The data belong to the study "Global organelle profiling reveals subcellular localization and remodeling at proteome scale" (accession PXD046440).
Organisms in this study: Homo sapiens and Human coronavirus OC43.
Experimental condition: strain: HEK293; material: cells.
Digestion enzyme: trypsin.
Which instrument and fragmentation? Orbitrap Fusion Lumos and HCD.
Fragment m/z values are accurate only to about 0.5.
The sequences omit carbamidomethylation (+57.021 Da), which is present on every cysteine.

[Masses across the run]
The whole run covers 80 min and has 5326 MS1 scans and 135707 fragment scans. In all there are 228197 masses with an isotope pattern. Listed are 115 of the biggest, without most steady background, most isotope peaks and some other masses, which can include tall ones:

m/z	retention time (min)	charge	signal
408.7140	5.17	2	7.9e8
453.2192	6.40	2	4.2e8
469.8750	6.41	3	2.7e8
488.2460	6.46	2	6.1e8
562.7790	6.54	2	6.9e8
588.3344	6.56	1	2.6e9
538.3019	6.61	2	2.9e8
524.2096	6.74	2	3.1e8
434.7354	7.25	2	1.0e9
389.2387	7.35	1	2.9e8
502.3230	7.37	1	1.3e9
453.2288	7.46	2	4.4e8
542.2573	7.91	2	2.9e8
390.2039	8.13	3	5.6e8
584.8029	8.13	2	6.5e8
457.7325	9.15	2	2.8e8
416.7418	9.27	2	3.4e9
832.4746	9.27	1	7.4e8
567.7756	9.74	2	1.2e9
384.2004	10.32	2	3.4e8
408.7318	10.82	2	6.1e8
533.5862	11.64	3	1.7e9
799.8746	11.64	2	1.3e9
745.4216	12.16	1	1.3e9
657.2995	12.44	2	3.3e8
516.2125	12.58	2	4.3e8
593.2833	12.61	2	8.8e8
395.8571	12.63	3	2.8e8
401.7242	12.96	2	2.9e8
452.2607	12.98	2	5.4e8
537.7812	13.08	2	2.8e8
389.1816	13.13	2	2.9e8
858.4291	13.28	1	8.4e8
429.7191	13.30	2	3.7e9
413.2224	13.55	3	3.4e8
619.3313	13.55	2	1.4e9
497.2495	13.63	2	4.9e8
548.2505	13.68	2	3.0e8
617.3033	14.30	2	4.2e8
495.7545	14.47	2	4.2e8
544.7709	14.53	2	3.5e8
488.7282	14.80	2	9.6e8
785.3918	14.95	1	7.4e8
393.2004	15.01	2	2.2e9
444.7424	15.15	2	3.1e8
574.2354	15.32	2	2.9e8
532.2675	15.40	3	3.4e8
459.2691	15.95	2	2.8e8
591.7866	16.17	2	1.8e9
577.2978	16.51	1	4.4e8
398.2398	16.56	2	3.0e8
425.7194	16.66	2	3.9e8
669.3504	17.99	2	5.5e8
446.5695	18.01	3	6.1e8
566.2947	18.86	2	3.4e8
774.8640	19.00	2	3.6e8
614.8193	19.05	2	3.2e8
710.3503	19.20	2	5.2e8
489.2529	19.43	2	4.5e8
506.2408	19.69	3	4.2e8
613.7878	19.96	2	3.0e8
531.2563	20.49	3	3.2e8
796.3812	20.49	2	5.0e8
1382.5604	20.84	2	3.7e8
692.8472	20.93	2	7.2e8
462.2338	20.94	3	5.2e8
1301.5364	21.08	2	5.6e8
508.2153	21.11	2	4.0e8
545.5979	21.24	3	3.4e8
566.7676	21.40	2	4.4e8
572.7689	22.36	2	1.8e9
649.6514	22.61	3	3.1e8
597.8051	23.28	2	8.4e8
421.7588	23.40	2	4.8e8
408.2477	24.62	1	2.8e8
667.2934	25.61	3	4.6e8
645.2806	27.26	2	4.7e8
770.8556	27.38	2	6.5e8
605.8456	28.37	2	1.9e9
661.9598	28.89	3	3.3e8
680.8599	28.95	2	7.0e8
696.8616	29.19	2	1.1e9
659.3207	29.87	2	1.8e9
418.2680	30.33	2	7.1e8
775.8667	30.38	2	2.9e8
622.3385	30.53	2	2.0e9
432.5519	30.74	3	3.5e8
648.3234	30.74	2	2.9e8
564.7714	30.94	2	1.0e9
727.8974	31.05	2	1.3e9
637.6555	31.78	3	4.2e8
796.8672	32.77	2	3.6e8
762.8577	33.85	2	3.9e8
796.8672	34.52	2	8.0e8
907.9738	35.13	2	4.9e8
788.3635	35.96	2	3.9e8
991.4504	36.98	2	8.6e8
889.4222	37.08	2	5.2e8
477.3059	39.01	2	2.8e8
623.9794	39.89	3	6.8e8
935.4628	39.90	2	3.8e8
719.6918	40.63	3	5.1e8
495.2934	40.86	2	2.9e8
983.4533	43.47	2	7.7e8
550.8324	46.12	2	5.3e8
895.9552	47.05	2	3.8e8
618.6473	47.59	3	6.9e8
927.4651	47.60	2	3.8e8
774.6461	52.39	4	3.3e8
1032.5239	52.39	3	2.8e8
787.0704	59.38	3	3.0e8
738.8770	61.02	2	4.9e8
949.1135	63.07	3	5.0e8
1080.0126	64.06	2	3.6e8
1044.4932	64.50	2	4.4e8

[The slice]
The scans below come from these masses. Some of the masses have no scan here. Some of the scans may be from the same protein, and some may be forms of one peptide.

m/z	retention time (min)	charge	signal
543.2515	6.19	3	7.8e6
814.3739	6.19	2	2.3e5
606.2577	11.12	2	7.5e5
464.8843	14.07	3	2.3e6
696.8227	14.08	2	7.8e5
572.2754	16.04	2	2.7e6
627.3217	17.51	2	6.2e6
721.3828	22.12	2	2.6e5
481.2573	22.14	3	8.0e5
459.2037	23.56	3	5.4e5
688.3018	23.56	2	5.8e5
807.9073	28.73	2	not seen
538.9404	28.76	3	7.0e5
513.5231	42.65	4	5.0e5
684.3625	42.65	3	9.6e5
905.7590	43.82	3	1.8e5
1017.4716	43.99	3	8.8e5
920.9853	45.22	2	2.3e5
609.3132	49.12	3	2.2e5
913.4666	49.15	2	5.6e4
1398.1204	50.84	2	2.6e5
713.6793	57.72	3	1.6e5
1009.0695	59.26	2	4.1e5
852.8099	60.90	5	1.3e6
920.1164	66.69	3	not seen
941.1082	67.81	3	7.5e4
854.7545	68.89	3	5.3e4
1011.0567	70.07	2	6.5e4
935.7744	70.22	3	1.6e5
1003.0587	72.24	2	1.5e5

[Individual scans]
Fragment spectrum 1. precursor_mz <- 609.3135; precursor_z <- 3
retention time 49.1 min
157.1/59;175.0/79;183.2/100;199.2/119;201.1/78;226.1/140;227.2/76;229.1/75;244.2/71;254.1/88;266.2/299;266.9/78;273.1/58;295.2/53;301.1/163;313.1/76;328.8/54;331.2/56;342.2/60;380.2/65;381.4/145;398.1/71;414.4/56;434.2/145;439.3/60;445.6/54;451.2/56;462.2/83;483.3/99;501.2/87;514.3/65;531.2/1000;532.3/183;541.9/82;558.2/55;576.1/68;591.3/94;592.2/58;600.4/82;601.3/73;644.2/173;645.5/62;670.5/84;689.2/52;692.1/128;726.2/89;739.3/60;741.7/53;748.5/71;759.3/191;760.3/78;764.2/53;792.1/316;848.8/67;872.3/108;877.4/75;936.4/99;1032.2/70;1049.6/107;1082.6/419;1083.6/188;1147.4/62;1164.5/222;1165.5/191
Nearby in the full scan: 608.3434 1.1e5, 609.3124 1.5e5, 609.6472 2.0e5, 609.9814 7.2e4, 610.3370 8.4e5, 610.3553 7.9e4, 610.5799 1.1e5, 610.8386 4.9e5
Fragment annotation: {"175.0": "y1 +R", "434.2": "y3 +QM", "531.2": "y4 +P", "266.2": "y4++", "644.2": "y5 +I", "759.3": "y6 +D", "380.2": "y6++", "872.3": "y7 +L", "1082.6": "y9 +PI", "541.9": "y9++", "692.1": "y11++ +YH", "748.5": "y12++ +L", "792.1": "y13++ +S", "848.8": "y14++ +N", "244.2": "b2 +EN", "331.2": "b3 +S", "157.1": "y1-H2O", "514.3": "y4-NH3", "226.1": "b2-H2O", "313.1": "b3-H2O", "726.2": "b6-H2O", "936.4": "b8-H2O", "1049.6": "b9-H2O", "1164.5": "b10-H2O", "532.3": "y4 13C", "760.3": "y6 13C", "1083.6": "y9 13C", "1165.5": "b10-H2O 13C"}
Likeliest peptide: ENSLYHPILDIPQMR
Estimated probability: 99%
From: Ral GTPase-activating protein subunit alpha-1 (RALGAPA1, Q6GYQ0)

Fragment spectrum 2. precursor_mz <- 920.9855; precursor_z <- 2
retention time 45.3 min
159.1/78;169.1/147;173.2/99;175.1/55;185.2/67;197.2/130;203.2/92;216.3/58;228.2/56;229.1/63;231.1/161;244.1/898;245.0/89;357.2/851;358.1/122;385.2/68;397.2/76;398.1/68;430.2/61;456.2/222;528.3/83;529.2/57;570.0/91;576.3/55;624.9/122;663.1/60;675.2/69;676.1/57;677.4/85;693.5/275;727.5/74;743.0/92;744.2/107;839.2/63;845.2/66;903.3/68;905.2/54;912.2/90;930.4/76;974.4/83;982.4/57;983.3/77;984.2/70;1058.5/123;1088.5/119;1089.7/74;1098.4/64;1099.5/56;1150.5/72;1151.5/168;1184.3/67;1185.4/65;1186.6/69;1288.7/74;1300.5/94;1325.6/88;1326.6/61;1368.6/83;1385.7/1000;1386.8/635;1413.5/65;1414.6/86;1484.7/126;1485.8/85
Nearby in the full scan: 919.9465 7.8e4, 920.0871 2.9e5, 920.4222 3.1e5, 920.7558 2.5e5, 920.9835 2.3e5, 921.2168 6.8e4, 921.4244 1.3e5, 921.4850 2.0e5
Fragment annotation: {"744.2": "y7", "974.4": "y9 +TE", "1088.5": "y10 +N", "1288.7": "y12 +SL", "1385.7": "y13 +P", "693.5": "y13++", "1484.7": "y14 +V", "743.0": "y14++", "244.1": "b2 +DQ", "357.2": "b3 +I", "727.5": "y7-NH3", "456.2": "b4 or y4", "1368.6": "y13-NH3 or b13-NH3", "912.2": "parent-H2O++", "358.1": "b3 13C", "1386.8": "y13 13C", "1485.8": "y14 13C"}
Likeliest peptide: DQIVPSLNTESSNPVLK
Estimated probability: 99%
From: Unconventional myosin-IXa (MYO9A, B2RTY4)

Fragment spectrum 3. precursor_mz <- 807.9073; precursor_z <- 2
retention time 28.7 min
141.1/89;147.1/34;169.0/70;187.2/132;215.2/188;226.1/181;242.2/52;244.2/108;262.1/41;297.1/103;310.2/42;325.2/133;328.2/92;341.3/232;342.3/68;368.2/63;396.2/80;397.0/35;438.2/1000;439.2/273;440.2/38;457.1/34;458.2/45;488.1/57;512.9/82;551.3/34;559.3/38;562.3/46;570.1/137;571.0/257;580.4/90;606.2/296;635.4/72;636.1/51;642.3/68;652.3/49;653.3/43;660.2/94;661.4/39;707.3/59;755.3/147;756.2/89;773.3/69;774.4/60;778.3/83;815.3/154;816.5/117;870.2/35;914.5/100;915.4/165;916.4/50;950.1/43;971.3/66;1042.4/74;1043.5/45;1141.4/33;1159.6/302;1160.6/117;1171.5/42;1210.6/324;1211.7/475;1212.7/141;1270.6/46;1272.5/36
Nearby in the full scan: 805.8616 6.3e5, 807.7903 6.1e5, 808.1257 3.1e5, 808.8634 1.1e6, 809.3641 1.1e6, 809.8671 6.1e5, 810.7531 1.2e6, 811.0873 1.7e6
Fragment annotation: {"147.1": "y1 +K", "262.1": "y2 +D", "606.2": "y6", "707.3": "y7 +T", "778.3": "y8 +A", "915.4": "y9 +H", "458.2": "y9++", "1159.6": "y11 +PF", "580.4": "y11++", "215.2": "b2 +TL", "328.2": "b3 +L", "244.2": "y2-H2O", "1270.6": "y12-NH3", "310.2": "b3-H2O", "438.2": "b4-H2O", "187.2": "a2", "916.4": "y9 13C", "1160.6": "y11 13C"}
Likeliest peptide: TLLQPFHATGAESDK
Estimated probability: 99%
From: Ral GTPase-activating protein subunit alpha-1 (RALGAPA1, Q6GYQ0)

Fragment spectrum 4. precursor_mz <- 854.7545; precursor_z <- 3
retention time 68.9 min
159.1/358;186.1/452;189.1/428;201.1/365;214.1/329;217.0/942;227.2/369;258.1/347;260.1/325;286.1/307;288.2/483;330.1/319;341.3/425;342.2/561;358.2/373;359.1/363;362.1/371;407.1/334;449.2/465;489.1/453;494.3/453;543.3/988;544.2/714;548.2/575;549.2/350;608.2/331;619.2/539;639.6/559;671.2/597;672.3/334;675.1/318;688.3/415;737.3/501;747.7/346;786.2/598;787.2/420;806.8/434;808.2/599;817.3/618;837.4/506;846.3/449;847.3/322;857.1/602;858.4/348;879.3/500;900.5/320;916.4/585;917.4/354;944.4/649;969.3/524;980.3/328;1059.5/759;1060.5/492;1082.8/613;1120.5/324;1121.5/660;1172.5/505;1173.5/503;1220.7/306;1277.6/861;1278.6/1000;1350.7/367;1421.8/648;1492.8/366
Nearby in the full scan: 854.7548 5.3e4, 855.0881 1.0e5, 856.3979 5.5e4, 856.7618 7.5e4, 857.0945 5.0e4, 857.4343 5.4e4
Fragment annotation: {"543.3": "y5", "671.2": "y6 +Q", "786.2": "y7 +D", "944.4": "y9 +SA", "1059.5": "y10 +D", "1172.5": "y11 +L", "341.3": "b3 +RLA", "688.3": "b6 +FAE", "817.3": "b7 +E", "916.4": "b8 +V", "1277.6": "b11 +MDD", "639.6": "b11++", "672.3": "y6 13C", "917.4": "b8 13C", "1060.5": "y10 13C"}
Likeliest peptide: RLAFAEEVMDDILDSADQPLTGR
Estimated probability: 99%
From: DNA-directed RNA polymerase, mitochondrial (POLRMT, O00411)

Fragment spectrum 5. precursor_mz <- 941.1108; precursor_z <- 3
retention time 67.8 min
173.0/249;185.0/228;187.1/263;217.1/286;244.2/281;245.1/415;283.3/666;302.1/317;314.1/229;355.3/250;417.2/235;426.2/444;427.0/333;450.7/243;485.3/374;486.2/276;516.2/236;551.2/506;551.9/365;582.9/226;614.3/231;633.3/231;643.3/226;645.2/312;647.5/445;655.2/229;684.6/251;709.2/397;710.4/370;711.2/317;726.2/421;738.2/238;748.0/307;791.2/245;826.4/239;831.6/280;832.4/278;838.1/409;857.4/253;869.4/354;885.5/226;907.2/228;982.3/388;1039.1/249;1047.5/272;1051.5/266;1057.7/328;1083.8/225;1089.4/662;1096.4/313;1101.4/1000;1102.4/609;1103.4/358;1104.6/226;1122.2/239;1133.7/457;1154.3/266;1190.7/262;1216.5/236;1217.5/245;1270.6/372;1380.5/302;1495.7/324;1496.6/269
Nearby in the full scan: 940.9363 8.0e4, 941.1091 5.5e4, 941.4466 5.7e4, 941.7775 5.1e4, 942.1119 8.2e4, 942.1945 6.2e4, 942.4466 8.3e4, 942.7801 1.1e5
Fragment annotation: {"726.2": "y6", "857.4": "y7 +M", "1101.4": "y9 +PF", "1216.5": "y10 +D", "748.0": "y12++ +DY", "838.1": "y22+++", "283.3": "a2", "614.3": "a5", "1102.4": "y9 13C"}
Likeliest peptide: YFPM(+15.99)SLSDLASVDYDPFMHLESLK
Estimated probability: 90%
From: Ral GTPase-activating protein subunit alpha-1 (RALGAPA1, Q6GYQ0)

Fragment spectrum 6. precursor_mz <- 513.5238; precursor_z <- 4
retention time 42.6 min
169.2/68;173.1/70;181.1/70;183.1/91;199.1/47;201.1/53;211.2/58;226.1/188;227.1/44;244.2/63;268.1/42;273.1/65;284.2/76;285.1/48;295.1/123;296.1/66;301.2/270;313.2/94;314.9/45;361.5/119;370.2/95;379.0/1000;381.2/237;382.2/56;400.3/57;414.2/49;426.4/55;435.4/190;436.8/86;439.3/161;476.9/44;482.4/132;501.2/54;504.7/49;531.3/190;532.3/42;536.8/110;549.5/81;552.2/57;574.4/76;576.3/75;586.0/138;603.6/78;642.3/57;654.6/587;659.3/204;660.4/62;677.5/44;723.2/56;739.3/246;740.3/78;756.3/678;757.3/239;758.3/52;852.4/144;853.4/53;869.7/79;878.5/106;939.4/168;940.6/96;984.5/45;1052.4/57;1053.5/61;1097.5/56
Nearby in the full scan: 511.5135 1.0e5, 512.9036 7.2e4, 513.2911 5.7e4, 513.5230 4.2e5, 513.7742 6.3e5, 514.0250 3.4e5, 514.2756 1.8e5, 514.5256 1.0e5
Compared with scan 1, this peptide measures about 225.15 Da heavier. Moved by the same mass, divided by the ion's charge: that scan's y1 to 400.3 (y3 here), y3 to 659.3 (y5 here), y4 to 756.3 (y6 here), y4++ to 379.0 (y6++ here), y6 to 984.5 (y8 here).
Fragment annotation: {"400.3": "y3 +RPK", "531.3": "y4 +M", "659.3": "y5 +Q", "756.3": "y6 +P", "379.0": "y6++", "435.4": "y7++ +I", "984.5": "y8 +D", "1097.5": "y9 +L", "549.5": "y9++", "654.6": "y11++ +PI", "436.8": "y11+++", "723.2": "y12++ +H", "482.4": "y12+++", "536.8": "y13+++ +Y", "642.3": "y5-NH3", "739.3": "y6-NH3", "313.2": "b3-H2O", "226.1": "y2-H2O or b2-H2O", "532.3": "y4 13C", "660.4": "y5 13C", "740.3": "y6-NH3 13C", "757.3": "y6 13C"}
Likeliest peptide: ENSLYHPILDIPQMRPK
Estimated probability: 99%
From: Ral GTPase-activating protein subunit alpha-1 (RALGAPA1, Q6GYQ0)

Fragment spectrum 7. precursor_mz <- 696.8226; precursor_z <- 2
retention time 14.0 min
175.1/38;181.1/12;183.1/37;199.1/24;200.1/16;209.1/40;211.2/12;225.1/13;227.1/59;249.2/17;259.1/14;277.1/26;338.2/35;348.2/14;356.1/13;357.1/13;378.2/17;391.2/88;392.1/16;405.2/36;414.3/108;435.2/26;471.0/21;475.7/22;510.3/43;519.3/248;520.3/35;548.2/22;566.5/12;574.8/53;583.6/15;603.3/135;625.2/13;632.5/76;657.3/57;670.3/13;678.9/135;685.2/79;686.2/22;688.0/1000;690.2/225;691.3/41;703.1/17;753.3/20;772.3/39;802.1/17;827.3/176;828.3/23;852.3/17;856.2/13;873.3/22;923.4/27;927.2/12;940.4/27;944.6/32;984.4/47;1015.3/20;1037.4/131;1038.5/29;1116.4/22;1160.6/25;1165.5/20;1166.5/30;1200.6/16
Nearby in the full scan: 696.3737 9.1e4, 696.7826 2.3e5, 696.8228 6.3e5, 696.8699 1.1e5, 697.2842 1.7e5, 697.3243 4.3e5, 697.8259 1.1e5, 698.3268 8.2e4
Fragment annotation: {"175.1": "y1 +R", "391.2": "y3 +SE", "603.3": "y5 +PD", "690.2": "y6 +S", "827.3": "y7 +H", "414.3": "y7++", "940.4": "y8 +L", "1037.4": "y9 +P", "519.3": "y9++", "1166.5": "y10 +E", "632.5": "y11++ +P", "227.1": "b2 +EP", "356.1": "b3 +E", "923.4": "y8-NH3", "209.1": "b2-H2O", "338.2": "b3-H2O", "435.2": "b4-H2O", "548.2": "b5-H2O", "685.2": "b6-H2O", "772.3": "b7-H2O", "984.4": "b9-H2O", "199.1": "a2", "688.0": "parent-H2O++", "392.1": "y3 13C", "686.2": "b6-H2O 13C", "691.3": "y6 13C", "828.3": "y7 13C", "1038.5": "y9 13C"}
Likeliest peptide: EPEPLHSPDSER
Estimated probability: 99%
From: Ral GTPase-activating protein subunit alpha-1 (RALGAPA1, Q6GYQ0)

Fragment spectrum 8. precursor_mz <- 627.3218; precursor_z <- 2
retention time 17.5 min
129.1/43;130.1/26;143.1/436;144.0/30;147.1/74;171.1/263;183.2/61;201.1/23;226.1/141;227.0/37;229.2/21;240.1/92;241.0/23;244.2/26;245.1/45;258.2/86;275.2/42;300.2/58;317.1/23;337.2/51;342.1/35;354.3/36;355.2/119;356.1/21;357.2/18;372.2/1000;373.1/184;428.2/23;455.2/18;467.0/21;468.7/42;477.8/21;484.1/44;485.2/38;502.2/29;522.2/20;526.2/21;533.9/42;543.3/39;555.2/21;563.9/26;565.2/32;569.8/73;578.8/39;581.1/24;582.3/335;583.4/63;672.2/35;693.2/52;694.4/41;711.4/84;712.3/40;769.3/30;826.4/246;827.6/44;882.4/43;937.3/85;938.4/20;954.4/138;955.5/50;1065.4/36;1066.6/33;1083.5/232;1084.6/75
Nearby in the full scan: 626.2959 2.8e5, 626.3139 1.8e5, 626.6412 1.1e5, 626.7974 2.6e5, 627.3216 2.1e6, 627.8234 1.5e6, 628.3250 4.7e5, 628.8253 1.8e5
Fragment annotation: {"147.1": "y1 +K", "275.2": "y2 +Q", "372.2": "y3 +P", "582.3": "y5 +PI", "711.4": "y6 +E", "826.4": "y7 +D", "954.4": "y8 +Q", "477.8": "y8++", "1083.5": "y9 +E", "171.1": "b2 +AV", "300.2": "b3 +E", "428.2": "b4 +Q", "543.3": "b5 +D", "672.2": "b6 +E", "769.3": "b7 +P", "882.4": "b8 +I", "129.1": "y1-H2O", "258.2": "y2-NH3", "354.3": "y3-H2O", "355.2": "y3-NH3", "1065.4": "y9-H2O", "526.2": "b5-NH3", "143.1": "a2", "356.1": "y3-NH3 13C", "373.1": "y3 13C", "583.4": "y5 13C", "712.3": "y6 13C", "827.6": "y7 13C", "955.5": "y8 13C", "1084.6": "y9 13C"}
Likeliest peptide: AVEQDEPIPQK
Estimated probability: 99%
From: Ral GTPase-activating protein subunit alpha-1 (RALGAPA1, Q6GYQ0)

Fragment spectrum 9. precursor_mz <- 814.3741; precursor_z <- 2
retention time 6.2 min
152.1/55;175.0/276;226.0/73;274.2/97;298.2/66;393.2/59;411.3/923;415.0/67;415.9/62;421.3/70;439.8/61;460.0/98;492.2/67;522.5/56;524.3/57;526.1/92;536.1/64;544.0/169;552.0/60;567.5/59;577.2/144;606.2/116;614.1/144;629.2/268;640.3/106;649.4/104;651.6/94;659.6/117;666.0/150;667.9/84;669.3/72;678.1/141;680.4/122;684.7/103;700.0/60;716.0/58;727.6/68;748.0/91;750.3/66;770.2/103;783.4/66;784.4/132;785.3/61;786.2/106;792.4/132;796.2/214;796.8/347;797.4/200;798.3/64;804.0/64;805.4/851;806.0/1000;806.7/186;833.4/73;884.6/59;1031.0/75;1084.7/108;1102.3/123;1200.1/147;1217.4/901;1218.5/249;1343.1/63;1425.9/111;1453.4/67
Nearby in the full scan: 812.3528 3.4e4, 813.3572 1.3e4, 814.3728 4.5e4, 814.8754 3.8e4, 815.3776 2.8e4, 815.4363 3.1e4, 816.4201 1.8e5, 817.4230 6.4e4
Fragment annotation: {"175.0": "y1 +R", "274.2": "y2 +V", "411.3": "y3 +H", "415.0": "b3 +REE", "544.0": "b4 +E", "1102.3": "b10", "1217.4": "b11 +D", "393.2": "y3-H2O", "640.3": "b5-H2O", "526.1": "y4 or b4-H2O", "805.4": "parent-H2O++", "1218.5": "b11 13C"}
Likeliest peptide: REEENGTNTADHVR
Estimated probability: 99%
From: Ral GTPase-activating protein subunit alpha-1 (RALGAPA1, Q6GYQ0)

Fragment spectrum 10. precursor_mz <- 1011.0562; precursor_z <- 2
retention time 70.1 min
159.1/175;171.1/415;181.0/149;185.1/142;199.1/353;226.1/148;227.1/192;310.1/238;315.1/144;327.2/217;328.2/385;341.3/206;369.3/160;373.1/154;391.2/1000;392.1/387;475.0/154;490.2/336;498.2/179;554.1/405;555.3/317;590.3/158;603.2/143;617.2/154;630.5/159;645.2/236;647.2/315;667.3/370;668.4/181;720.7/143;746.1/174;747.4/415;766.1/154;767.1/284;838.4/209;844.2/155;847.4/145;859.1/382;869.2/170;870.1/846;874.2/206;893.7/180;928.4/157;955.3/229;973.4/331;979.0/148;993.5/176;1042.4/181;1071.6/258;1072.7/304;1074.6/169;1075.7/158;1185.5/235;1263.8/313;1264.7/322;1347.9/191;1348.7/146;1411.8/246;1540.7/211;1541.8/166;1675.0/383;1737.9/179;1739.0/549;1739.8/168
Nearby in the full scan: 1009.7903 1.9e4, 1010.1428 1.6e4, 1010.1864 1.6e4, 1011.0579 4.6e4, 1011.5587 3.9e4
Fragment annotation: {"391.2": "y3 +PM(+15.99)K", "554.1": "y4 +Y", "667.3": "y5 +I", "1263.8": "y11", "1737.9": "y15", "171.1": "b2 +GI", "373.1": "y3-H2O", "1074.6": "y9-NH3", "668.4": "y5 13C"}
Likeliest peptide: GIIPTEFGDVLIVIYPM(+15.99)K
Estimated probability: 90%
From: Ral GTPase-activating protein subunit alpha-1 (RALGAPA1, Q6GYQ0)

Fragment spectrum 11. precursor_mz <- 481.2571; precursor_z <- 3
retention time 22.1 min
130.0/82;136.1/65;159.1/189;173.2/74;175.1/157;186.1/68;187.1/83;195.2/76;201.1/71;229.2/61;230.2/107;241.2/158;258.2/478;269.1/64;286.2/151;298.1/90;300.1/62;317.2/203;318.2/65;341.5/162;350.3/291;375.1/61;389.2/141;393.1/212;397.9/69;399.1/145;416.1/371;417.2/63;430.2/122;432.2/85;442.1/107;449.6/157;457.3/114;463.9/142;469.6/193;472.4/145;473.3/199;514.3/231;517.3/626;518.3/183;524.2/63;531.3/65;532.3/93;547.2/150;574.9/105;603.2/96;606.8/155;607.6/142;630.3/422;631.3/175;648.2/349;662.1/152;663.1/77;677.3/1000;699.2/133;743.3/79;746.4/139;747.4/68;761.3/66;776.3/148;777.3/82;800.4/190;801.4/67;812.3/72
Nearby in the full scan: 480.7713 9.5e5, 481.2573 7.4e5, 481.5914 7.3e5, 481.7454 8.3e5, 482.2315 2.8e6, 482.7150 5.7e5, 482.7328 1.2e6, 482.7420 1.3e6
Fragment annotation: {"175.1": "y1 +R", "317.2": "y3 +AA", "159.1": "y3++", "430.2": "y4 +I", "517.3": "y5 +S", "630.3": "y6 +I", "800.4": "y8 +GL", "469.6": "y9++ +H", "606.8": "y11++ +M(+15.99)Q", "230.2": "b2 +TQ", "699.2": "b6", "350.3": "b6++", "812.3": "b7 +L", "229.2": "y2-NH3", "300.1": "y3-NH3", "518.3": "y5 13C", "631.3": "y6 13C", "801.4": "y8 13C"}
Likeliest peptide: TQM(+15.99)QHGLISIAAR
Estimated probability: 99%
From: Ral GTPase-activating protein subunit alpha-1 (RALGAPA1, Q6GYQ0)

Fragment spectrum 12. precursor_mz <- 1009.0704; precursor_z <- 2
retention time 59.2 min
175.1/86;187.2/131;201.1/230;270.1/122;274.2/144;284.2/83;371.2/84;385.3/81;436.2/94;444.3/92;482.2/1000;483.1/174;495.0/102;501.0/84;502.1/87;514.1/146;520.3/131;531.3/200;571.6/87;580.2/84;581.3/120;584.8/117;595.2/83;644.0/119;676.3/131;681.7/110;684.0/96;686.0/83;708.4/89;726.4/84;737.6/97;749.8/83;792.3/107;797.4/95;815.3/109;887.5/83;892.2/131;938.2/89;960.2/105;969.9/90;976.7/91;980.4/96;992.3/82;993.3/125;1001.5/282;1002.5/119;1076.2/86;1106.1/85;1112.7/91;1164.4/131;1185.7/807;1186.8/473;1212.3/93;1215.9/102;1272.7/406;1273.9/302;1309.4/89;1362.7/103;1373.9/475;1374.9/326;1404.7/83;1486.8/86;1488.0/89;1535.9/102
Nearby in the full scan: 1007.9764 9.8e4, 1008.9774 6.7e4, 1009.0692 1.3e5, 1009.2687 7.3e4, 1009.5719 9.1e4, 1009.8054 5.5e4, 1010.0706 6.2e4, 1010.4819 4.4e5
Fragment annotation: {"175.1": "y1 +R", "385.3": "y3 +PL", "482.2": "y4 +P", "595.2": "y5 +I", "708.4": "y6 +L", "1001.5": "y9 +PPV", "1185.7": "y11 +PS", "1272.7": "y12 +S", "1373.9": "y13 +T", "1486.8": "y14 +L", "201.1": "b2 +IS", "531.3": "b5 +TDN", "1535.9": "b15", "270.1": "y2-H2O", "887.5": "y8-NH3", "284.2": "b3-H2O", "514.1": "b5-NH3", "815.3": "b8-NH3", "1404.7": "b14-H2O", "274.2": "a3", "483.1": "y4 13C", "1002.5": "y9 13C", "1186.8": "y11 13C", "1273.9": "y12 13C", "1374.9": "y13 13C", "1488.0": "y14 13C"}
Likeliest peptide: ISTDNLTSPSPPVLIPPLR
Estimated probability: 99%
From: Ral GTPase-activating protein subunit alpha-1 (RALGAPA1, Q6GYQ0)

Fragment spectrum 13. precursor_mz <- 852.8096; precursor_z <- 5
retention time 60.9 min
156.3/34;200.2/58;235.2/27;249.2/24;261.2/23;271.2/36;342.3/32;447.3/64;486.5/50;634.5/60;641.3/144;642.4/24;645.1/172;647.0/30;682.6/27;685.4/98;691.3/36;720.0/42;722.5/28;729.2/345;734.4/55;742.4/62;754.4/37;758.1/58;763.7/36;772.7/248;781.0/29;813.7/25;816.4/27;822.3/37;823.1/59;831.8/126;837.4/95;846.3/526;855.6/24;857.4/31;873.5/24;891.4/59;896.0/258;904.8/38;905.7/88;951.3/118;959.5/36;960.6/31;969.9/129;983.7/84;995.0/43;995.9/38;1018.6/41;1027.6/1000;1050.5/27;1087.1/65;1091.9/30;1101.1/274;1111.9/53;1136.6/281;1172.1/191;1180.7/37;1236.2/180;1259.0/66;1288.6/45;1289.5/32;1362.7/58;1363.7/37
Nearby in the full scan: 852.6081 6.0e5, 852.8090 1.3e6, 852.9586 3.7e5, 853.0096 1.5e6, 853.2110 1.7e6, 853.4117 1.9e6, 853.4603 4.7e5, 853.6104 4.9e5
Fragment annotation: {"271.2": "y2 +DH", "342.3": "y3 +A", "641.3": "y6 +PSD", "754.4": "y7 +L", "891.4": "y8 +H", "1288.6": "y11 +PYH", "645.1": "y11++", "729.2": "y13++ +PA", "846.3": "y15++ +FS", "959.5": "y17++ +QV", "995.0": "y18++ +A", "831.8": "b14++", "905.7": "b15++ +F", "969.9": "b16++ +E", "1027.6": "b17++ +D", "1101.1": "b18++ +F", "1136.6": "b19++ +A", "1172.1": "b20++ +A", "1236.2": "b21++ +Q", "249.2": "a2", "772.7": "y14++ or b13-H2O++", "642.4": "y6 13C", "1289.5": "y11 13C"}
Likeliest peptide: YLQTIVQ(+0.98)HHLEPTTFEDFAAQVFSPAPYHHLPSDADH
Estimated probability: 50%
Next best: YLQ(+0.98)TIVQHHLEPTTFEDFAAQVFSPAPYHHLPSDADH, 30%
From: Ral GTPase-activating protein subunit alpha-1 (RALGAPA1, Q6GYQ0), if the peptide is right

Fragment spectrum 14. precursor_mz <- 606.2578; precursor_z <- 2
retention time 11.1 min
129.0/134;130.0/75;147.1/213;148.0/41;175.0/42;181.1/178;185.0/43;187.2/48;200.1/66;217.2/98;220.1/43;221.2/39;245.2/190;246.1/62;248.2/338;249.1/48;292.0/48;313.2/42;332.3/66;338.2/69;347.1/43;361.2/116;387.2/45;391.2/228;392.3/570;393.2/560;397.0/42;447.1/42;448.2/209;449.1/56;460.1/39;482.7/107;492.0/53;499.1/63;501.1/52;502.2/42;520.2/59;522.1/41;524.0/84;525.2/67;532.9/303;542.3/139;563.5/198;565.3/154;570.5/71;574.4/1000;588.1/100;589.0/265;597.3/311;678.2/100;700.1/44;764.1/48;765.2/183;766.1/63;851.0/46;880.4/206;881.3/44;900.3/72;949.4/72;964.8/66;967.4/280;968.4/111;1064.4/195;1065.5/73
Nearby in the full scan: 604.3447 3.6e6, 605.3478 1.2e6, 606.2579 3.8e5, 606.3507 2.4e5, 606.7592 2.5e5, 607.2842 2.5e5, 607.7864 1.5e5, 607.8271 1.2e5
Fragment annotation: {"147.1": "y1 +K", "248.2": "y2 +T", "361.2": "y3 +L", "448.2": "y4 +S", "563.5": "y5 +D", "678.2": "y6 +D", "765.2": "y7 +S", "880.4": "y8 +D", "967.4": "y9 +S", "1064.4": "y10 +P", "532.9": "y10++", "245.2": "b2 +M(+15.99)P", "332.3": "b3 +S", "447.1": "b4 +D", "764.1": "b7 +SDD", "851.0": "b8 +S", "129.0": "y1-H2O", "949.4": "y9-H2O", "217.2": "a2", "597.3": "parent-H2O++", "449.1": "y4 13C", "766.1": "y7 13C", "881.3": "y8 13C", "968.4": "y9 13C"}
Likeliest peptide: M(+15.99)PSDSDDSLTK
Estimated probability: 99%
From: Ral GTPase-activating protein subunit alpha-1 (RALGAPA1, Q6GYQ0) (or a close relative)

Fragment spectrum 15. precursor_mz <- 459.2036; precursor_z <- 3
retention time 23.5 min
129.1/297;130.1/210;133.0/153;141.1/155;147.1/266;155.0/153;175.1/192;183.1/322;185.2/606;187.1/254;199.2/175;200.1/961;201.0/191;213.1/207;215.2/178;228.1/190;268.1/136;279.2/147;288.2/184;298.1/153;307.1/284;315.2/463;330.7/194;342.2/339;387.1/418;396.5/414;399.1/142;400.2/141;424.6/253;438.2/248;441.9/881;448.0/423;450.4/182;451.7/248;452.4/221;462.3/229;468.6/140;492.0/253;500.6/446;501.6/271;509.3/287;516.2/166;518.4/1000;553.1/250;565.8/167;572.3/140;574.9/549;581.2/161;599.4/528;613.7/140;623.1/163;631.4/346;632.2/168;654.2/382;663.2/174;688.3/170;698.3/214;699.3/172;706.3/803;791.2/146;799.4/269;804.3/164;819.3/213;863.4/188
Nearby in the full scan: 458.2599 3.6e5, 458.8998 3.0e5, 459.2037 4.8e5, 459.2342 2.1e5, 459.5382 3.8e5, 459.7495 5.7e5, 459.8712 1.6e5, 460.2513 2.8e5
Fragment annotation: {"147.1": "y1 +K", "307.1": "y2 +C", "438.2": "y3 +M", "553.1": "y4 +D", "654.2": "y5 +T", "791.2": "y6 +H", "396.5": "y6++", "518.4": "y8++ +DE", "574.9": "y9++ +L", "631.4": "y10++ +L", "228.1": "b2 +NL", "129.1": "y1-H2O", "200.1": "a2"}
Likeliest peptide: NLLDEHTDMCK
Estimated probability: 99%
From: Ral GTPase-activating protein subunit alpha-1 (RALGAPA1, Q6GYQ0)

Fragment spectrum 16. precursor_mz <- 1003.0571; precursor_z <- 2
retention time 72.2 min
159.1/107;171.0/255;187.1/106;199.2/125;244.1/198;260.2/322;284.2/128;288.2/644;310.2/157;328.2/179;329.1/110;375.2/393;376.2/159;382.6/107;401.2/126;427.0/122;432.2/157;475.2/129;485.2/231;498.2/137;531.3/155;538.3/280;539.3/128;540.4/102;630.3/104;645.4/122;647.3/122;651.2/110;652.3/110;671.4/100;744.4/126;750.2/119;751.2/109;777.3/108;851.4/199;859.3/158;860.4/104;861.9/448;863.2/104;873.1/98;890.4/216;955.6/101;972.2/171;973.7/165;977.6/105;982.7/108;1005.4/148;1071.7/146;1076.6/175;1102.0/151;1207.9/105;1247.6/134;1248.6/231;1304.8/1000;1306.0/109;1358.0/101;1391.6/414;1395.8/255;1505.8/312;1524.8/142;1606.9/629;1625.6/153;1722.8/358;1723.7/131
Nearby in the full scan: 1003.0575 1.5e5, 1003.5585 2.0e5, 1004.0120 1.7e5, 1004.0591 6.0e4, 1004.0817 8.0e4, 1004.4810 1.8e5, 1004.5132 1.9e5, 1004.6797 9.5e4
Relative to scan 10, this peptide measures about 16.00 Da lighter. The peaks in common include scan 10's b2. Moved by the same mass: scan 10's y3 to 375.2, y4 to 538.3, y5 to 651.2, y11 to 1247.6.
Fragment annotation: {"375.2": "y3 +PMK", "538.3": "y4 +Y", "651.2": "y5 +I", "750.2": "y6 +V", "1247.6": "y11", "861.9": "y15++", "171.0": "b2 +GI", "284.2": "b3 +I", "260.2": "y2-H2O", "539.3": "y4 13C"}
Likeliest peptide: GIIPTEFGDVLIVIYPMK
Estimated probability: 90%
From: Ral GTPase-activating protein subunit alpha-1 (RALGAPA1, Q6GYQ0)

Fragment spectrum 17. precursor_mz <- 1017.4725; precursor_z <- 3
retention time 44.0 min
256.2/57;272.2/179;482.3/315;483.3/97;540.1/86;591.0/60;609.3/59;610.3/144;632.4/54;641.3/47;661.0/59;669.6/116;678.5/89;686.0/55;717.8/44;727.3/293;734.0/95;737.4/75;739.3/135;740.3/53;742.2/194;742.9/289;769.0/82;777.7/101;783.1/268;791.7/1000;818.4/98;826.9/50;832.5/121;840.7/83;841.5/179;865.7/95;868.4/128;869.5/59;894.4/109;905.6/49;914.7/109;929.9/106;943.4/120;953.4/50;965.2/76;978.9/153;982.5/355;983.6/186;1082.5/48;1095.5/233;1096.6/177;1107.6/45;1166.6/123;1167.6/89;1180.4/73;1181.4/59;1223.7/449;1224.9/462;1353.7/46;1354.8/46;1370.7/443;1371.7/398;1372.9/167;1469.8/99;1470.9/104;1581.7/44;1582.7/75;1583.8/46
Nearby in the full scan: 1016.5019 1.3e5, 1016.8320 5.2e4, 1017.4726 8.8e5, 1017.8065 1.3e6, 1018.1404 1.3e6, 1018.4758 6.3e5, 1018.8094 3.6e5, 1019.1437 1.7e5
Fragment annotation: {"272.2": "y2 +PR", "482.3": "y4 +PL", "610.3": "y5 +Q", "739.3": "y6 +E", "868.4": "y7 +E", "982.5": "y8 +N", "1095.5": "y9 +L", "1166.6": "y10 +A", "1223.7": "y11 +G", "1370.7": "y12 +F", "686.0": "y12++", "1469.8": "y13 +V", "256.2": "b2 +VR", "540.1": "b4 +HF", "1180.4": "b9", "591.0": "b9++", "641.3": "b10++ +T", "840.7": "b14++", "914.7": "b15++ +F", "943.4": "b16++ +G", "978.9": "b17++ +A", "1353.7": "y12-NH3", "609.3": "b5-H3PO4", "737.4": "b6-H3PO4", "953.4": "b8-H3PO4", "1082.5": "b9-H3PO4", "1582.7": "b14-H3PO4", "865.7": "b15-H3PO4++", "929.9": "b17-H3PO4++", "1107.6": "b20-H3PO4++", "791.7": "b13++ or b14-H3PO4++", "894.4": "a7 or b16-H3PO4++", "483.3": "y4 13C", "740.3": "y6 13C", "869.5": "y7 13C", "983.6": "y8 13C", "1096.6": "y9 13C", "1167.6": "y10 13C", "1181.4": "b9 13C", "1371.7": "y12 13C", "1470.9": "y13 13C", "1583.8": "b14-H3PO4 13C"}
Likeliest peptide: VRHFS(+79.97)QSEETGNEVFGALNEEQPLPR
Estimated probability: 60%
Next best: VRHFSQS(+79.97)EETGNEVFGALNEEQPLPR, 35%
From: Ral GTPase-activating protein subunit alpha-1 (RALGAPA1, Q6GYQ0)

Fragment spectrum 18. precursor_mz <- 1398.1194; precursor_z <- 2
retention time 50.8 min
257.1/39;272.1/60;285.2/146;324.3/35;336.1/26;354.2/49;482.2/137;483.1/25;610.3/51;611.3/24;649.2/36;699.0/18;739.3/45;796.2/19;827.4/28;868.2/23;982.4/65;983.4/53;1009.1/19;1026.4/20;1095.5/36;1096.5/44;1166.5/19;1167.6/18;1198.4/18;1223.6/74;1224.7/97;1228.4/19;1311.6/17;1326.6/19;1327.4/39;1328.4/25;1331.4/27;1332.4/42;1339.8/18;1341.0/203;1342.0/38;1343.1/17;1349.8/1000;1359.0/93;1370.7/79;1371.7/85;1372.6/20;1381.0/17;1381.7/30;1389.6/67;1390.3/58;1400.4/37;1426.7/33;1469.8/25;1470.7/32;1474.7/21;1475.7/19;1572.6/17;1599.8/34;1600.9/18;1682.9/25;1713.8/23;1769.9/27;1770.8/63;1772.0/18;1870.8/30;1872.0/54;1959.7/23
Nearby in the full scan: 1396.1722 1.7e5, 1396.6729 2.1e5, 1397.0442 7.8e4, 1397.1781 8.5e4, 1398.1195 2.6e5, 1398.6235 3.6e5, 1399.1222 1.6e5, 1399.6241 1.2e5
Fragment annotation: {"272.1": "y2 +PR", "482.2": "y4 +PL", "610.3": "y5 +Q", "739.3": "y6 +E", "982.4": "y8 +NE", "1095.5": "y9 +L", "1166.5": "y10 +A", "1223.6": "y11 +G", "1370.7": "y12 +F", "1469.8": "y13 +V", "1769.9": "y16 +GNE", "1870.8": "y17 +T", "285.2": "b2 +HF", "796.2": "b6", "1026.4": "b8 +ET", "1572.6": "b13", "354.2": "b3-H3PO4", "649.2": "b5-H2O", "827.4": "b7-H3PO4", "1228.4": "b11-H3PO4", "1327.4": "b12-H3PO4", "1474.7": "b13-H3PO4", "257.1": "a2", "483.1": "y4 13C", "611.3": "y5 13C", "1328.4": "b12-H3PO4 13C", "1371.7": "y12 13C", "1475.7": "b13-H3PO4 13C"}
Likeliest peptide: HFS(+79.97)QSEETGNEVFGALNEEQPLPR
Estimated probability: 75%
Next best: HFSQS(+79.97)EETGNEVFGALNEEQPLPR, 25%
From: Ral GTPase-activating protein subunit alpha-1 (RALGAPA1, Q6GYQ0)

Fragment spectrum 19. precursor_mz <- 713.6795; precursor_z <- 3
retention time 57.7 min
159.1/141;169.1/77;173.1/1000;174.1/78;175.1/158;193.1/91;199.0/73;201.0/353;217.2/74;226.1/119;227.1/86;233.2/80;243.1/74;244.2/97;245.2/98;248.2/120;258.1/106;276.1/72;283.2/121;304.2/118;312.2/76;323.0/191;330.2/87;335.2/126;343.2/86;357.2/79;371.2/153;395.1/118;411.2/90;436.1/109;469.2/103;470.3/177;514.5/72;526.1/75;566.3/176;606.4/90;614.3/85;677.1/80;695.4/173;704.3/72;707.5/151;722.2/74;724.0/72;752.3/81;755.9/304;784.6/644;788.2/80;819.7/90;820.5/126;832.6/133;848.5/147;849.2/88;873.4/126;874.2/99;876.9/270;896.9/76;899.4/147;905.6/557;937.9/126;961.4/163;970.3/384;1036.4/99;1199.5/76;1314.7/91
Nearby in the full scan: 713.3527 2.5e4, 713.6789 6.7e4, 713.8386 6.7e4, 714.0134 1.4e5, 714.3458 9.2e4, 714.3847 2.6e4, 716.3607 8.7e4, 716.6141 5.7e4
Fragment annotation: {"248.2": "y2 +TK", "395.1": "y3 +F", "526.1": "y4 +M", "899.4": "y7 +LLM(+15.99)", "1036.4": "y8 +H", "1199.5": "y9 +Y", "1314.7": "y10 +D", "707.5": "y11++ +V", "755.9": "y12++ +P", "784.6": "y13++ +G", "819.7": "y14++ +A", "848.5": "y15++ +G", "876.9": "y16++ +G", "905.6": "y17++ +G", "970.3": "y18++ +E", "201.0": "b2 +SL", "330.2": "b3 +E", "677.1": "b14++", "873.4": "b17++ +LM(+15.99)M", "312.2": "b3-H2O", "173.1": "a2"}
Likeliest peptide: SLEGGGAGPVDYHLLM(+15.99)MFTK
Estimated probability: 90%
Next best: SLEGGGAGPVDYHLLMM(+15.99)FTK, 10%
From: Xyloside xylosyltransferase 1 (XXYLT1, Q8NBI6)

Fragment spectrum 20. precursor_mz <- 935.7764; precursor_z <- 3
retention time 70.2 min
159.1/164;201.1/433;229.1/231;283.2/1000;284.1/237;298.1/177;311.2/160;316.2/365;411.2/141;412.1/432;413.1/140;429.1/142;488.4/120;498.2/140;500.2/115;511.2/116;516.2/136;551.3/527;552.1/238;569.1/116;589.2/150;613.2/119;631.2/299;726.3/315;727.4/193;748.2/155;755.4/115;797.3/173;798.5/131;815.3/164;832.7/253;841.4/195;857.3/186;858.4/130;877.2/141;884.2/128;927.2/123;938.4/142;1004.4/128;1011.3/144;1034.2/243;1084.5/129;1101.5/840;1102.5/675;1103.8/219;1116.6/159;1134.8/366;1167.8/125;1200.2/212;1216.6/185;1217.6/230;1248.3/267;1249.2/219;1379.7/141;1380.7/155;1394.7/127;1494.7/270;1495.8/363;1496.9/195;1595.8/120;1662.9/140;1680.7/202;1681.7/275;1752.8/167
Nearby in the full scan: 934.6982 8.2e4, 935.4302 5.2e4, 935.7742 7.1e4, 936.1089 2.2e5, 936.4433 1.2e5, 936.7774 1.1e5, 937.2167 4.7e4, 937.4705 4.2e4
Against scan 5, this peptide measures about 16.00 Da lighter. Recurring here: that scan's y6, y7, y9, y10 and y12++.
Fragment annotation: {"589.2": "y5", "726.3": "y6 +H", "857.3": "y7 +M", "429.1": "y7++", "1004.4": "y8 +F", "1101.5": "y9 +P", "551.3": "y9++", "1216.6": "y10 +D", "1379.7": "y11 +Y", "1494.7": "y12 +D", "748.2": "y12++", "797.3": "y13++ +V", "1680.7": "y14 +S", "841.4": "y14++", "1034.2": "y18++", "1248.3": "y22++", "311.2": "b2 +YF", "1084.5": "y9-NH3", "283.2": "a2", "511.2": "a4", "832.7": "y22+++ or y14-NH3++", "727.4": "y6 13C", "858.4": "y7 13C", "1102.5": "y9 13C"}
Likeliest peptide: YFPMSLSDLASVDYDPFMHLESLK
Estimated probability: 99%
From: Ral GTPase-activating protein subunit alpha-1 (RALGAPA1, Q6GYQ0)

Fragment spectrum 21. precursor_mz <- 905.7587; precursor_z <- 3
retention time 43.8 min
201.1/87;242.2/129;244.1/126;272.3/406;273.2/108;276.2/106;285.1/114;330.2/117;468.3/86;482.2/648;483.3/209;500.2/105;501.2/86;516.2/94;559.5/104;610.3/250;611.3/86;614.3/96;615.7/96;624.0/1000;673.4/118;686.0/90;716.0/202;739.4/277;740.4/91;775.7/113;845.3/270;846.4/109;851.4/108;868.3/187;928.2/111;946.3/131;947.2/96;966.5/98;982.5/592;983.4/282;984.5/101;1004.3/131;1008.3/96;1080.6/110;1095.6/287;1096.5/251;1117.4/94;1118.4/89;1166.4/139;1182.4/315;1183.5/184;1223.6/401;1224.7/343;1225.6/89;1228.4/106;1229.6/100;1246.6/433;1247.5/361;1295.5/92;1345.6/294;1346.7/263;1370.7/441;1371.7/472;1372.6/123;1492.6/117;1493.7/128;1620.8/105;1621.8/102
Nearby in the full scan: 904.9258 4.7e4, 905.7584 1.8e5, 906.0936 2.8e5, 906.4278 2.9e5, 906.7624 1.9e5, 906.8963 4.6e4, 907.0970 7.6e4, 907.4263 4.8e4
Fragment annotation: {"272.3": "y2 +PR", "482.2": "y4 +PL", "610.3": "y5 +Q", "739.4": "y6 +E", "868.3": "y7 +E", "982.5": "y8 +N", "1095.6": "y9 +L", "1223.6": "y11 +GA", "1370.7": "y12 +F", "686.0": "y12++", "285.1": "b2 +HF", "500.2": "b4 +SQ", "845.3": "b7 +SEE", "946.3": "b8 +T", "559.5": "b10++ +GN", "1246.6": "b11 +E", "624.0": "b11++", "1345.6": "b12 +V", "673.4": "b12++", "1492.6": "b13 +F", "775.7": "b14++ +G", "1620.8": "b15 +A", "851.4": "y7-NH3", "1228.4": "b11-H2O", "1117.4": "b10 or b20++", "1166.4": "b21++ or y10", "483.3": "y4 13C", "611.3": "y5 13C", "740.4": "y6 13C", "846.4": "b7 13C", "947.2": "b8 13C", "983.4": "y8 13C", "1096.5": "y9 13C", "1224.7": "y11 13C", "1247.5": "b11 13C", "1346.7": "b12 13C", "1371.7": "y12 13C", "1493.7": "b13 13C", "1621.8": "b15 13C"}
Likeliest peptide: HFSQSEETGNEVFGALNEEQPLPR
Estimated probability: 99%
From: Ral GTPase-activating protein subunit alpha-1 (RALGAPA1, Q6GYQ0)

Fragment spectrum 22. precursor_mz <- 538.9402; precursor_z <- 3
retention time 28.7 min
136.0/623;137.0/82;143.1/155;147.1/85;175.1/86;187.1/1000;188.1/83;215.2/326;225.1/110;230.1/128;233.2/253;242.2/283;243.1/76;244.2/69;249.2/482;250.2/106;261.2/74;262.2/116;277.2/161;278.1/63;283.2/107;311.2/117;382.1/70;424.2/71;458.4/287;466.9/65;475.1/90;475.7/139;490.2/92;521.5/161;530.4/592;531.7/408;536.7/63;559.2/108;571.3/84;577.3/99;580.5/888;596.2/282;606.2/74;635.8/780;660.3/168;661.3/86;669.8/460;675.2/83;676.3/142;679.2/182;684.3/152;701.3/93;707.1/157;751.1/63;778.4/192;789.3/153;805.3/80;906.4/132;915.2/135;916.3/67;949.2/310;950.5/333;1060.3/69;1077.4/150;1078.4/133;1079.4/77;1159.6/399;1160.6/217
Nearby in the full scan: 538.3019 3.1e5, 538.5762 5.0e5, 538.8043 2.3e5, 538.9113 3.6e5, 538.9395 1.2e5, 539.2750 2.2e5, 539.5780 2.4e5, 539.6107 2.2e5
Same neutral mass as scan 3, at another charge and at about the same time. The peaks in common include that scan's b2, y1, y2, y6, y8, y9++, y11 and y11++.
Fragment annotation: {"147.1": "y1 +K", "262.2": "y2 +D", "175.1": "y3++ +S", "606.2": "y6 +GAE", "778.4": "y8 +AT", "458.4": "y9++ +H", "531.7": "y10++ +F", "1159.6": "y11 +P", "580.5": "y11++", "701.3": "y13++ +LQ", "215.2": "b2 +TL", "187.1": "a2", "1160.6": "y11 13C"}
Likeliest peptide: TLLQPFHATGAESDK
Estimated probability: 99%
From: Ral GTPase-activating protein subunit alpha-1 (RALGAPA1, Q6GYQ0)

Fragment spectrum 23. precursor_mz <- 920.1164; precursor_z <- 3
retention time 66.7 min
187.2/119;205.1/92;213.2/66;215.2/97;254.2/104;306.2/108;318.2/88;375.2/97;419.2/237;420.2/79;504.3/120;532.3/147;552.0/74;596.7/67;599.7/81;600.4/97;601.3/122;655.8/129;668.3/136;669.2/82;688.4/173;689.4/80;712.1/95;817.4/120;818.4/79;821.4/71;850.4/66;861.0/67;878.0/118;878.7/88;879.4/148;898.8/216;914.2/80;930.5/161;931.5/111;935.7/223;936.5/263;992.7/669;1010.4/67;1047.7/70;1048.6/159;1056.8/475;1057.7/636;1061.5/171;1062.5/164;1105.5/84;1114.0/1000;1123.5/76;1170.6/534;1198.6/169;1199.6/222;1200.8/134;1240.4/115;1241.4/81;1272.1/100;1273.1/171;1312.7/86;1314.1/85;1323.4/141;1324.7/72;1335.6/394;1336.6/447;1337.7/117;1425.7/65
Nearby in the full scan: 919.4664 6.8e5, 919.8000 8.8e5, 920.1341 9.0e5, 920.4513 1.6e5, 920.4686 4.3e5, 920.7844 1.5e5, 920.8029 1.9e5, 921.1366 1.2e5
Fragment annotation: {"375.2": "y3 +AER", "318.2": "y5++ +FI", "879.4": "y7 +DE", "1010.4": "y8 +M", "1123.5": "y9 +L", "1335.6": "y11 +PD", "668.3": "y11++", "850.4": "b8", "712.1": "b15++", "1105.5": "y9-H2O", "936.5": "a10"}
Likeliest peptide: LPPLNSDIGGSSANVPDLMDEFIAER with an M+1 precursor
Estimated probability: 60%
Next best: LPPLNSDIGGSSAN(+0.98)VPDLMDEFIAER, 15%
From: Ral GTPase-activating protein subunit alpha-1 (RALGAPA1, Q6GYQ0), if the peptide is right

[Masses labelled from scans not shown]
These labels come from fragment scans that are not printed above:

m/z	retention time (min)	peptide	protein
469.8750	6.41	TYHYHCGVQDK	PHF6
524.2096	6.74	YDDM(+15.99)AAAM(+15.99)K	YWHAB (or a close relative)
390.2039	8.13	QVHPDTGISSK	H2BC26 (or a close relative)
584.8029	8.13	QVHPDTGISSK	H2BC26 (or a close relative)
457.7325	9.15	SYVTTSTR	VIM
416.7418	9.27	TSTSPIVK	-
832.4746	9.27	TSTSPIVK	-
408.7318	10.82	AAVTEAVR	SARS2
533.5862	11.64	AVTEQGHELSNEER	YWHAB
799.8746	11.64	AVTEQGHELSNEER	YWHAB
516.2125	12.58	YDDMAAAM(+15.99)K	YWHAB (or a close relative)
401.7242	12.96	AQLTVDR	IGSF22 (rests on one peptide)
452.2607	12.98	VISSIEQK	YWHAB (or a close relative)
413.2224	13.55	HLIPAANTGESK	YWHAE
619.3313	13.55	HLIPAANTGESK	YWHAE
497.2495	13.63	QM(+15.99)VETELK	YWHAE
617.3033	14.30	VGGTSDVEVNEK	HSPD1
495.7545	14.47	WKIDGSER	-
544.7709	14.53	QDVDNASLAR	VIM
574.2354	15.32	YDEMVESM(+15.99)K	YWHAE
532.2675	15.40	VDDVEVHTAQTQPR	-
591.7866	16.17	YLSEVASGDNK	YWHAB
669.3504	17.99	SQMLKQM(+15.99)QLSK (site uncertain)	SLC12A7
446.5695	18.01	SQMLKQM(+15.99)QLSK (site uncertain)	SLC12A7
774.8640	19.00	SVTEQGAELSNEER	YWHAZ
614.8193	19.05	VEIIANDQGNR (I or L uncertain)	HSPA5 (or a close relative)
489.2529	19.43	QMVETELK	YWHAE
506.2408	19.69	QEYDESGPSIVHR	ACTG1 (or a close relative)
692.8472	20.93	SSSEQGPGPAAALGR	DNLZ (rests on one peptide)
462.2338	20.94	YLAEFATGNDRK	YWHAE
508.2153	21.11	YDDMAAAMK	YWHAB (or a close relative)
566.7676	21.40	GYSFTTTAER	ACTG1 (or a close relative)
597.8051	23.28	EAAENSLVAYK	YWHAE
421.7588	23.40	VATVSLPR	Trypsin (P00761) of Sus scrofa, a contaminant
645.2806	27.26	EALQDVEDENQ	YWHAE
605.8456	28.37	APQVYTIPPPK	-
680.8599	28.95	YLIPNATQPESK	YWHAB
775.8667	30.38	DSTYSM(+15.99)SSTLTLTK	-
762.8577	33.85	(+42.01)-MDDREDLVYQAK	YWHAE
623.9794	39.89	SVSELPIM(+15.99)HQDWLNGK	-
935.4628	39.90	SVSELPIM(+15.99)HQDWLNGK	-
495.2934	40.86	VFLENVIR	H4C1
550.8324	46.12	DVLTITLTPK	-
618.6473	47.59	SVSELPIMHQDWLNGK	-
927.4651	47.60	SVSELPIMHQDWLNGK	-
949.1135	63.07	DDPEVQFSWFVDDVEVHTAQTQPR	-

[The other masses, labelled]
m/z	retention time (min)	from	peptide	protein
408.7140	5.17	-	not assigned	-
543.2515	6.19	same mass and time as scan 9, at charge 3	REEENGTNTADHVR	RALGAPA1
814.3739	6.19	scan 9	REEENGTNTADHVR	RALGAPA1
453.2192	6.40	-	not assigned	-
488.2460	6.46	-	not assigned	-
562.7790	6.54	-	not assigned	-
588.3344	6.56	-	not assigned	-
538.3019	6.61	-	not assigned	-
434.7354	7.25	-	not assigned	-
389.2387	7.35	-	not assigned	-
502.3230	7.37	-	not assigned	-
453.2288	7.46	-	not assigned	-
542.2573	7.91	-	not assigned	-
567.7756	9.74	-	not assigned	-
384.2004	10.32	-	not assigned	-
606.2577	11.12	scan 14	M(+15.99)PSDSDDSLTK	RALGAPA1 (or a close relative)
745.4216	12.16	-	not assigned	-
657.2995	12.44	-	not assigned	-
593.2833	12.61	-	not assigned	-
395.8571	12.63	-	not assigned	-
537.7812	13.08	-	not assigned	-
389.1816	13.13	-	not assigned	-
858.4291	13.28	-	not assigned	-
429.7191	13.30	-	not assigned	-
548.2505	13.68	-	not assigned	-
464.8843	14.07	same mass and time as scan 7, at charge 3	EPEPLHSPDSER	RALGAPA1
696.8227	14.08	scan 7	EPEPLHSPDSER	RALGAPA1
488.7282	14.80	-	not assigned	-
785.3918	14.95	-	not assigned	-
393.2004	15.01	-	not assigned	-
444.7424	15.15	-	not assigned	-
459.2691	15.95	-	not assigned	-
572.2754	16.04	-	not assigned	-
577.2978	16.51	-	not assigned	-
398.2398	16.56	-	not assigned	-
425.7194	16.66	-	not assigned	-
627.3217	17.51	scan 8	AVEQDEPIPQK	RALGAPA1
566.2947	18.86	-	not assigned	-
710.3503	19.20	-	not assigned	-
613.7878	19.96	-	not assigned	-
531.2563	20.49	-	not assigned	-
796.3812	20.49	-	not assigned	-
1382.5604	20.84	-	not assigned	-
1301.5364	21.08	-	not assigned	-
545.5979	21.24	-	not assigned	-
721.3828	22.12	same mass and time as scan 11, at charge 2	TQM(+15.99)QHGLISIAAR	RALGAPA1
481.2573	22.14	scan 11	TQM(+15.99)QHGLISIAAR	RALGAPA1
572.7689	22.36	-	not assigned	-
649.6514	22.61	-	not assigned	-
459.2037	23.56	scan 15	NLLDEHTDMCK	RALGAPA1
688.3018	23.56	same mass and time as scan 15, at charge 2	NLLDEHTDMCK	RALGAPA1
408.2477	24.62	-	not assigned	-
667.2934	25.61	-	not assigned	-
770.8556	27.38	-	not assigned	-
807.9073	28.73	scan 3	TLLQPFHATGAESDK	RALGAPA1
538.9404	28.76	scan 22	TLLQPFHATGAESDK	RALGAPA1
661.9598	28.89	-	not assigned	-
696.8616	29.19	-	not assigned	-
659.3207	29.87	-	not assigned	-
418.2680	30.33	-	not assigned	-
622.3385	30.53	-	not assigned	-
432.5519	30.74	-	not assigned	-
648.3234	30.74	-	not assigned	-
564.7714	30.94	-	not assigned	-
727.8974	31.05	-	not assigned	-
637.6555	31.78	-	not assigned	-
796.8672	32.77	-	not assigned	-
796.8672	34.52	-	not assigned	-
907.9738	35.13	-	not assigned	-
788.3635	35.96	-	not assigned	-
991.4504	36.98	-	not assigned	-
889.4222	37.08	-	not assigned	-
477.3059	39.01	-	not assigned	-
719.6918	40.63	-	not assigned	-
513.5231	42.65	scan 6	ENSLYHPILDIPQMRPK	RALGAPA1
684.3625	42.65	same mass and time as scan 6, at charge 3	ENSLYHPILDIPQMRPK	RALGAPA1
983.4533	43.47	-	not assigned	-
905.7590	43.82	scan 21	HFSQSEETGNEVFGALNEEQPLPR	RALGAPA1
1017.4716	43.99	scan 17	VRHFS(+79.97)QSEETGNEVFGALNEEQPLPR (site uncertain)	RALGAPA1
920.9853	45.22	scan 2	DQIVPSLNTESSNPVLK	MYO9A
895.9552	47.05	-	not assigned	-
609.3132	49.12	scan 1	ENSLYHPILDIPQMR	RALGAPA1
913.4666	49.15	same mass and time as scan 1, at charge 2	ENSLYHPILDIPQMR	RALGAPA1
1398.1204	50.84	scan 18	HFS(+79.97)QSEETGNEVFGALNEEQPLPR (site uncertain)	RALGAPA1
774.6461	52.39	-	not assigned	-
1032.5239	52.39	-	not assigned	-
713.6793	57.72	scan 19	SLEGGGAGPVDYHLLM(+15.99)MFTK (site uncertain)	XXYLT1
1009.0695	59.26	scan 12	ISTDNLTSPSPPVLIPPLR	RALGAPA1
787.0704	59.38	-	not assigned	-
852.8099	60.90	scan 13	YLQTIVQ(+0.98)HHLEPTTFEDFAAQVFSPAPYHHLPSDADH (uncertain)	RALGAPA1, if the peptide is right
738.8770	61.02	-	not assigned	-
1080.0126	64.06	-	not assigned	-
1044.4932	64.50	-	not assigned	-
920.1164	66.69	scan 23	LPPLNSDIGGSSANVPDLMDEFIAER with an M+1 precursor (uncertain)	RALGAPA1, if the peptide is right
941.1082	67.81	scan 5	YFPM(+15.99)SLSDLASVDYDPFMHLESLK	RALGAPA1
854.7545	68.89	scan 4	RLAFAEEVMDDILDSADQPLTGR	POLRMT
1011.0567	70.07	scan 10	GIIPTEFGDVLIVIYPM(+15.99)K	RALGAPA1
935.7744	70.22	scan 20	YFPMSLSDLASVDYDPFMHLESLK	RALGAPA1
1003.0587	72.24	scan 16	GIIPTEFGDVLIVIYPMK	RALGAPA1

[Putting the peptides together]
- Scans 1, 3, 5, 6, 7, 8, 9, 10, 11, 12, 14, 15, 16, 17, 18, 20, 21 and 22: 14 peptides of Ral GTPase-activating protein subunit alpha-1 (RALGAPA1, Q6GYQ0). These scans cover residues 259-275, 481-494, 549-559, 769-794, 1107-1125, 1406-1420, 1448-1483, 1495-1507, 1747-1757, 1886-1896 and 1920-1937 of its 2036 residues. 1 of the peptides could also come from a close relative. Scans 13 and 23 may belong here too.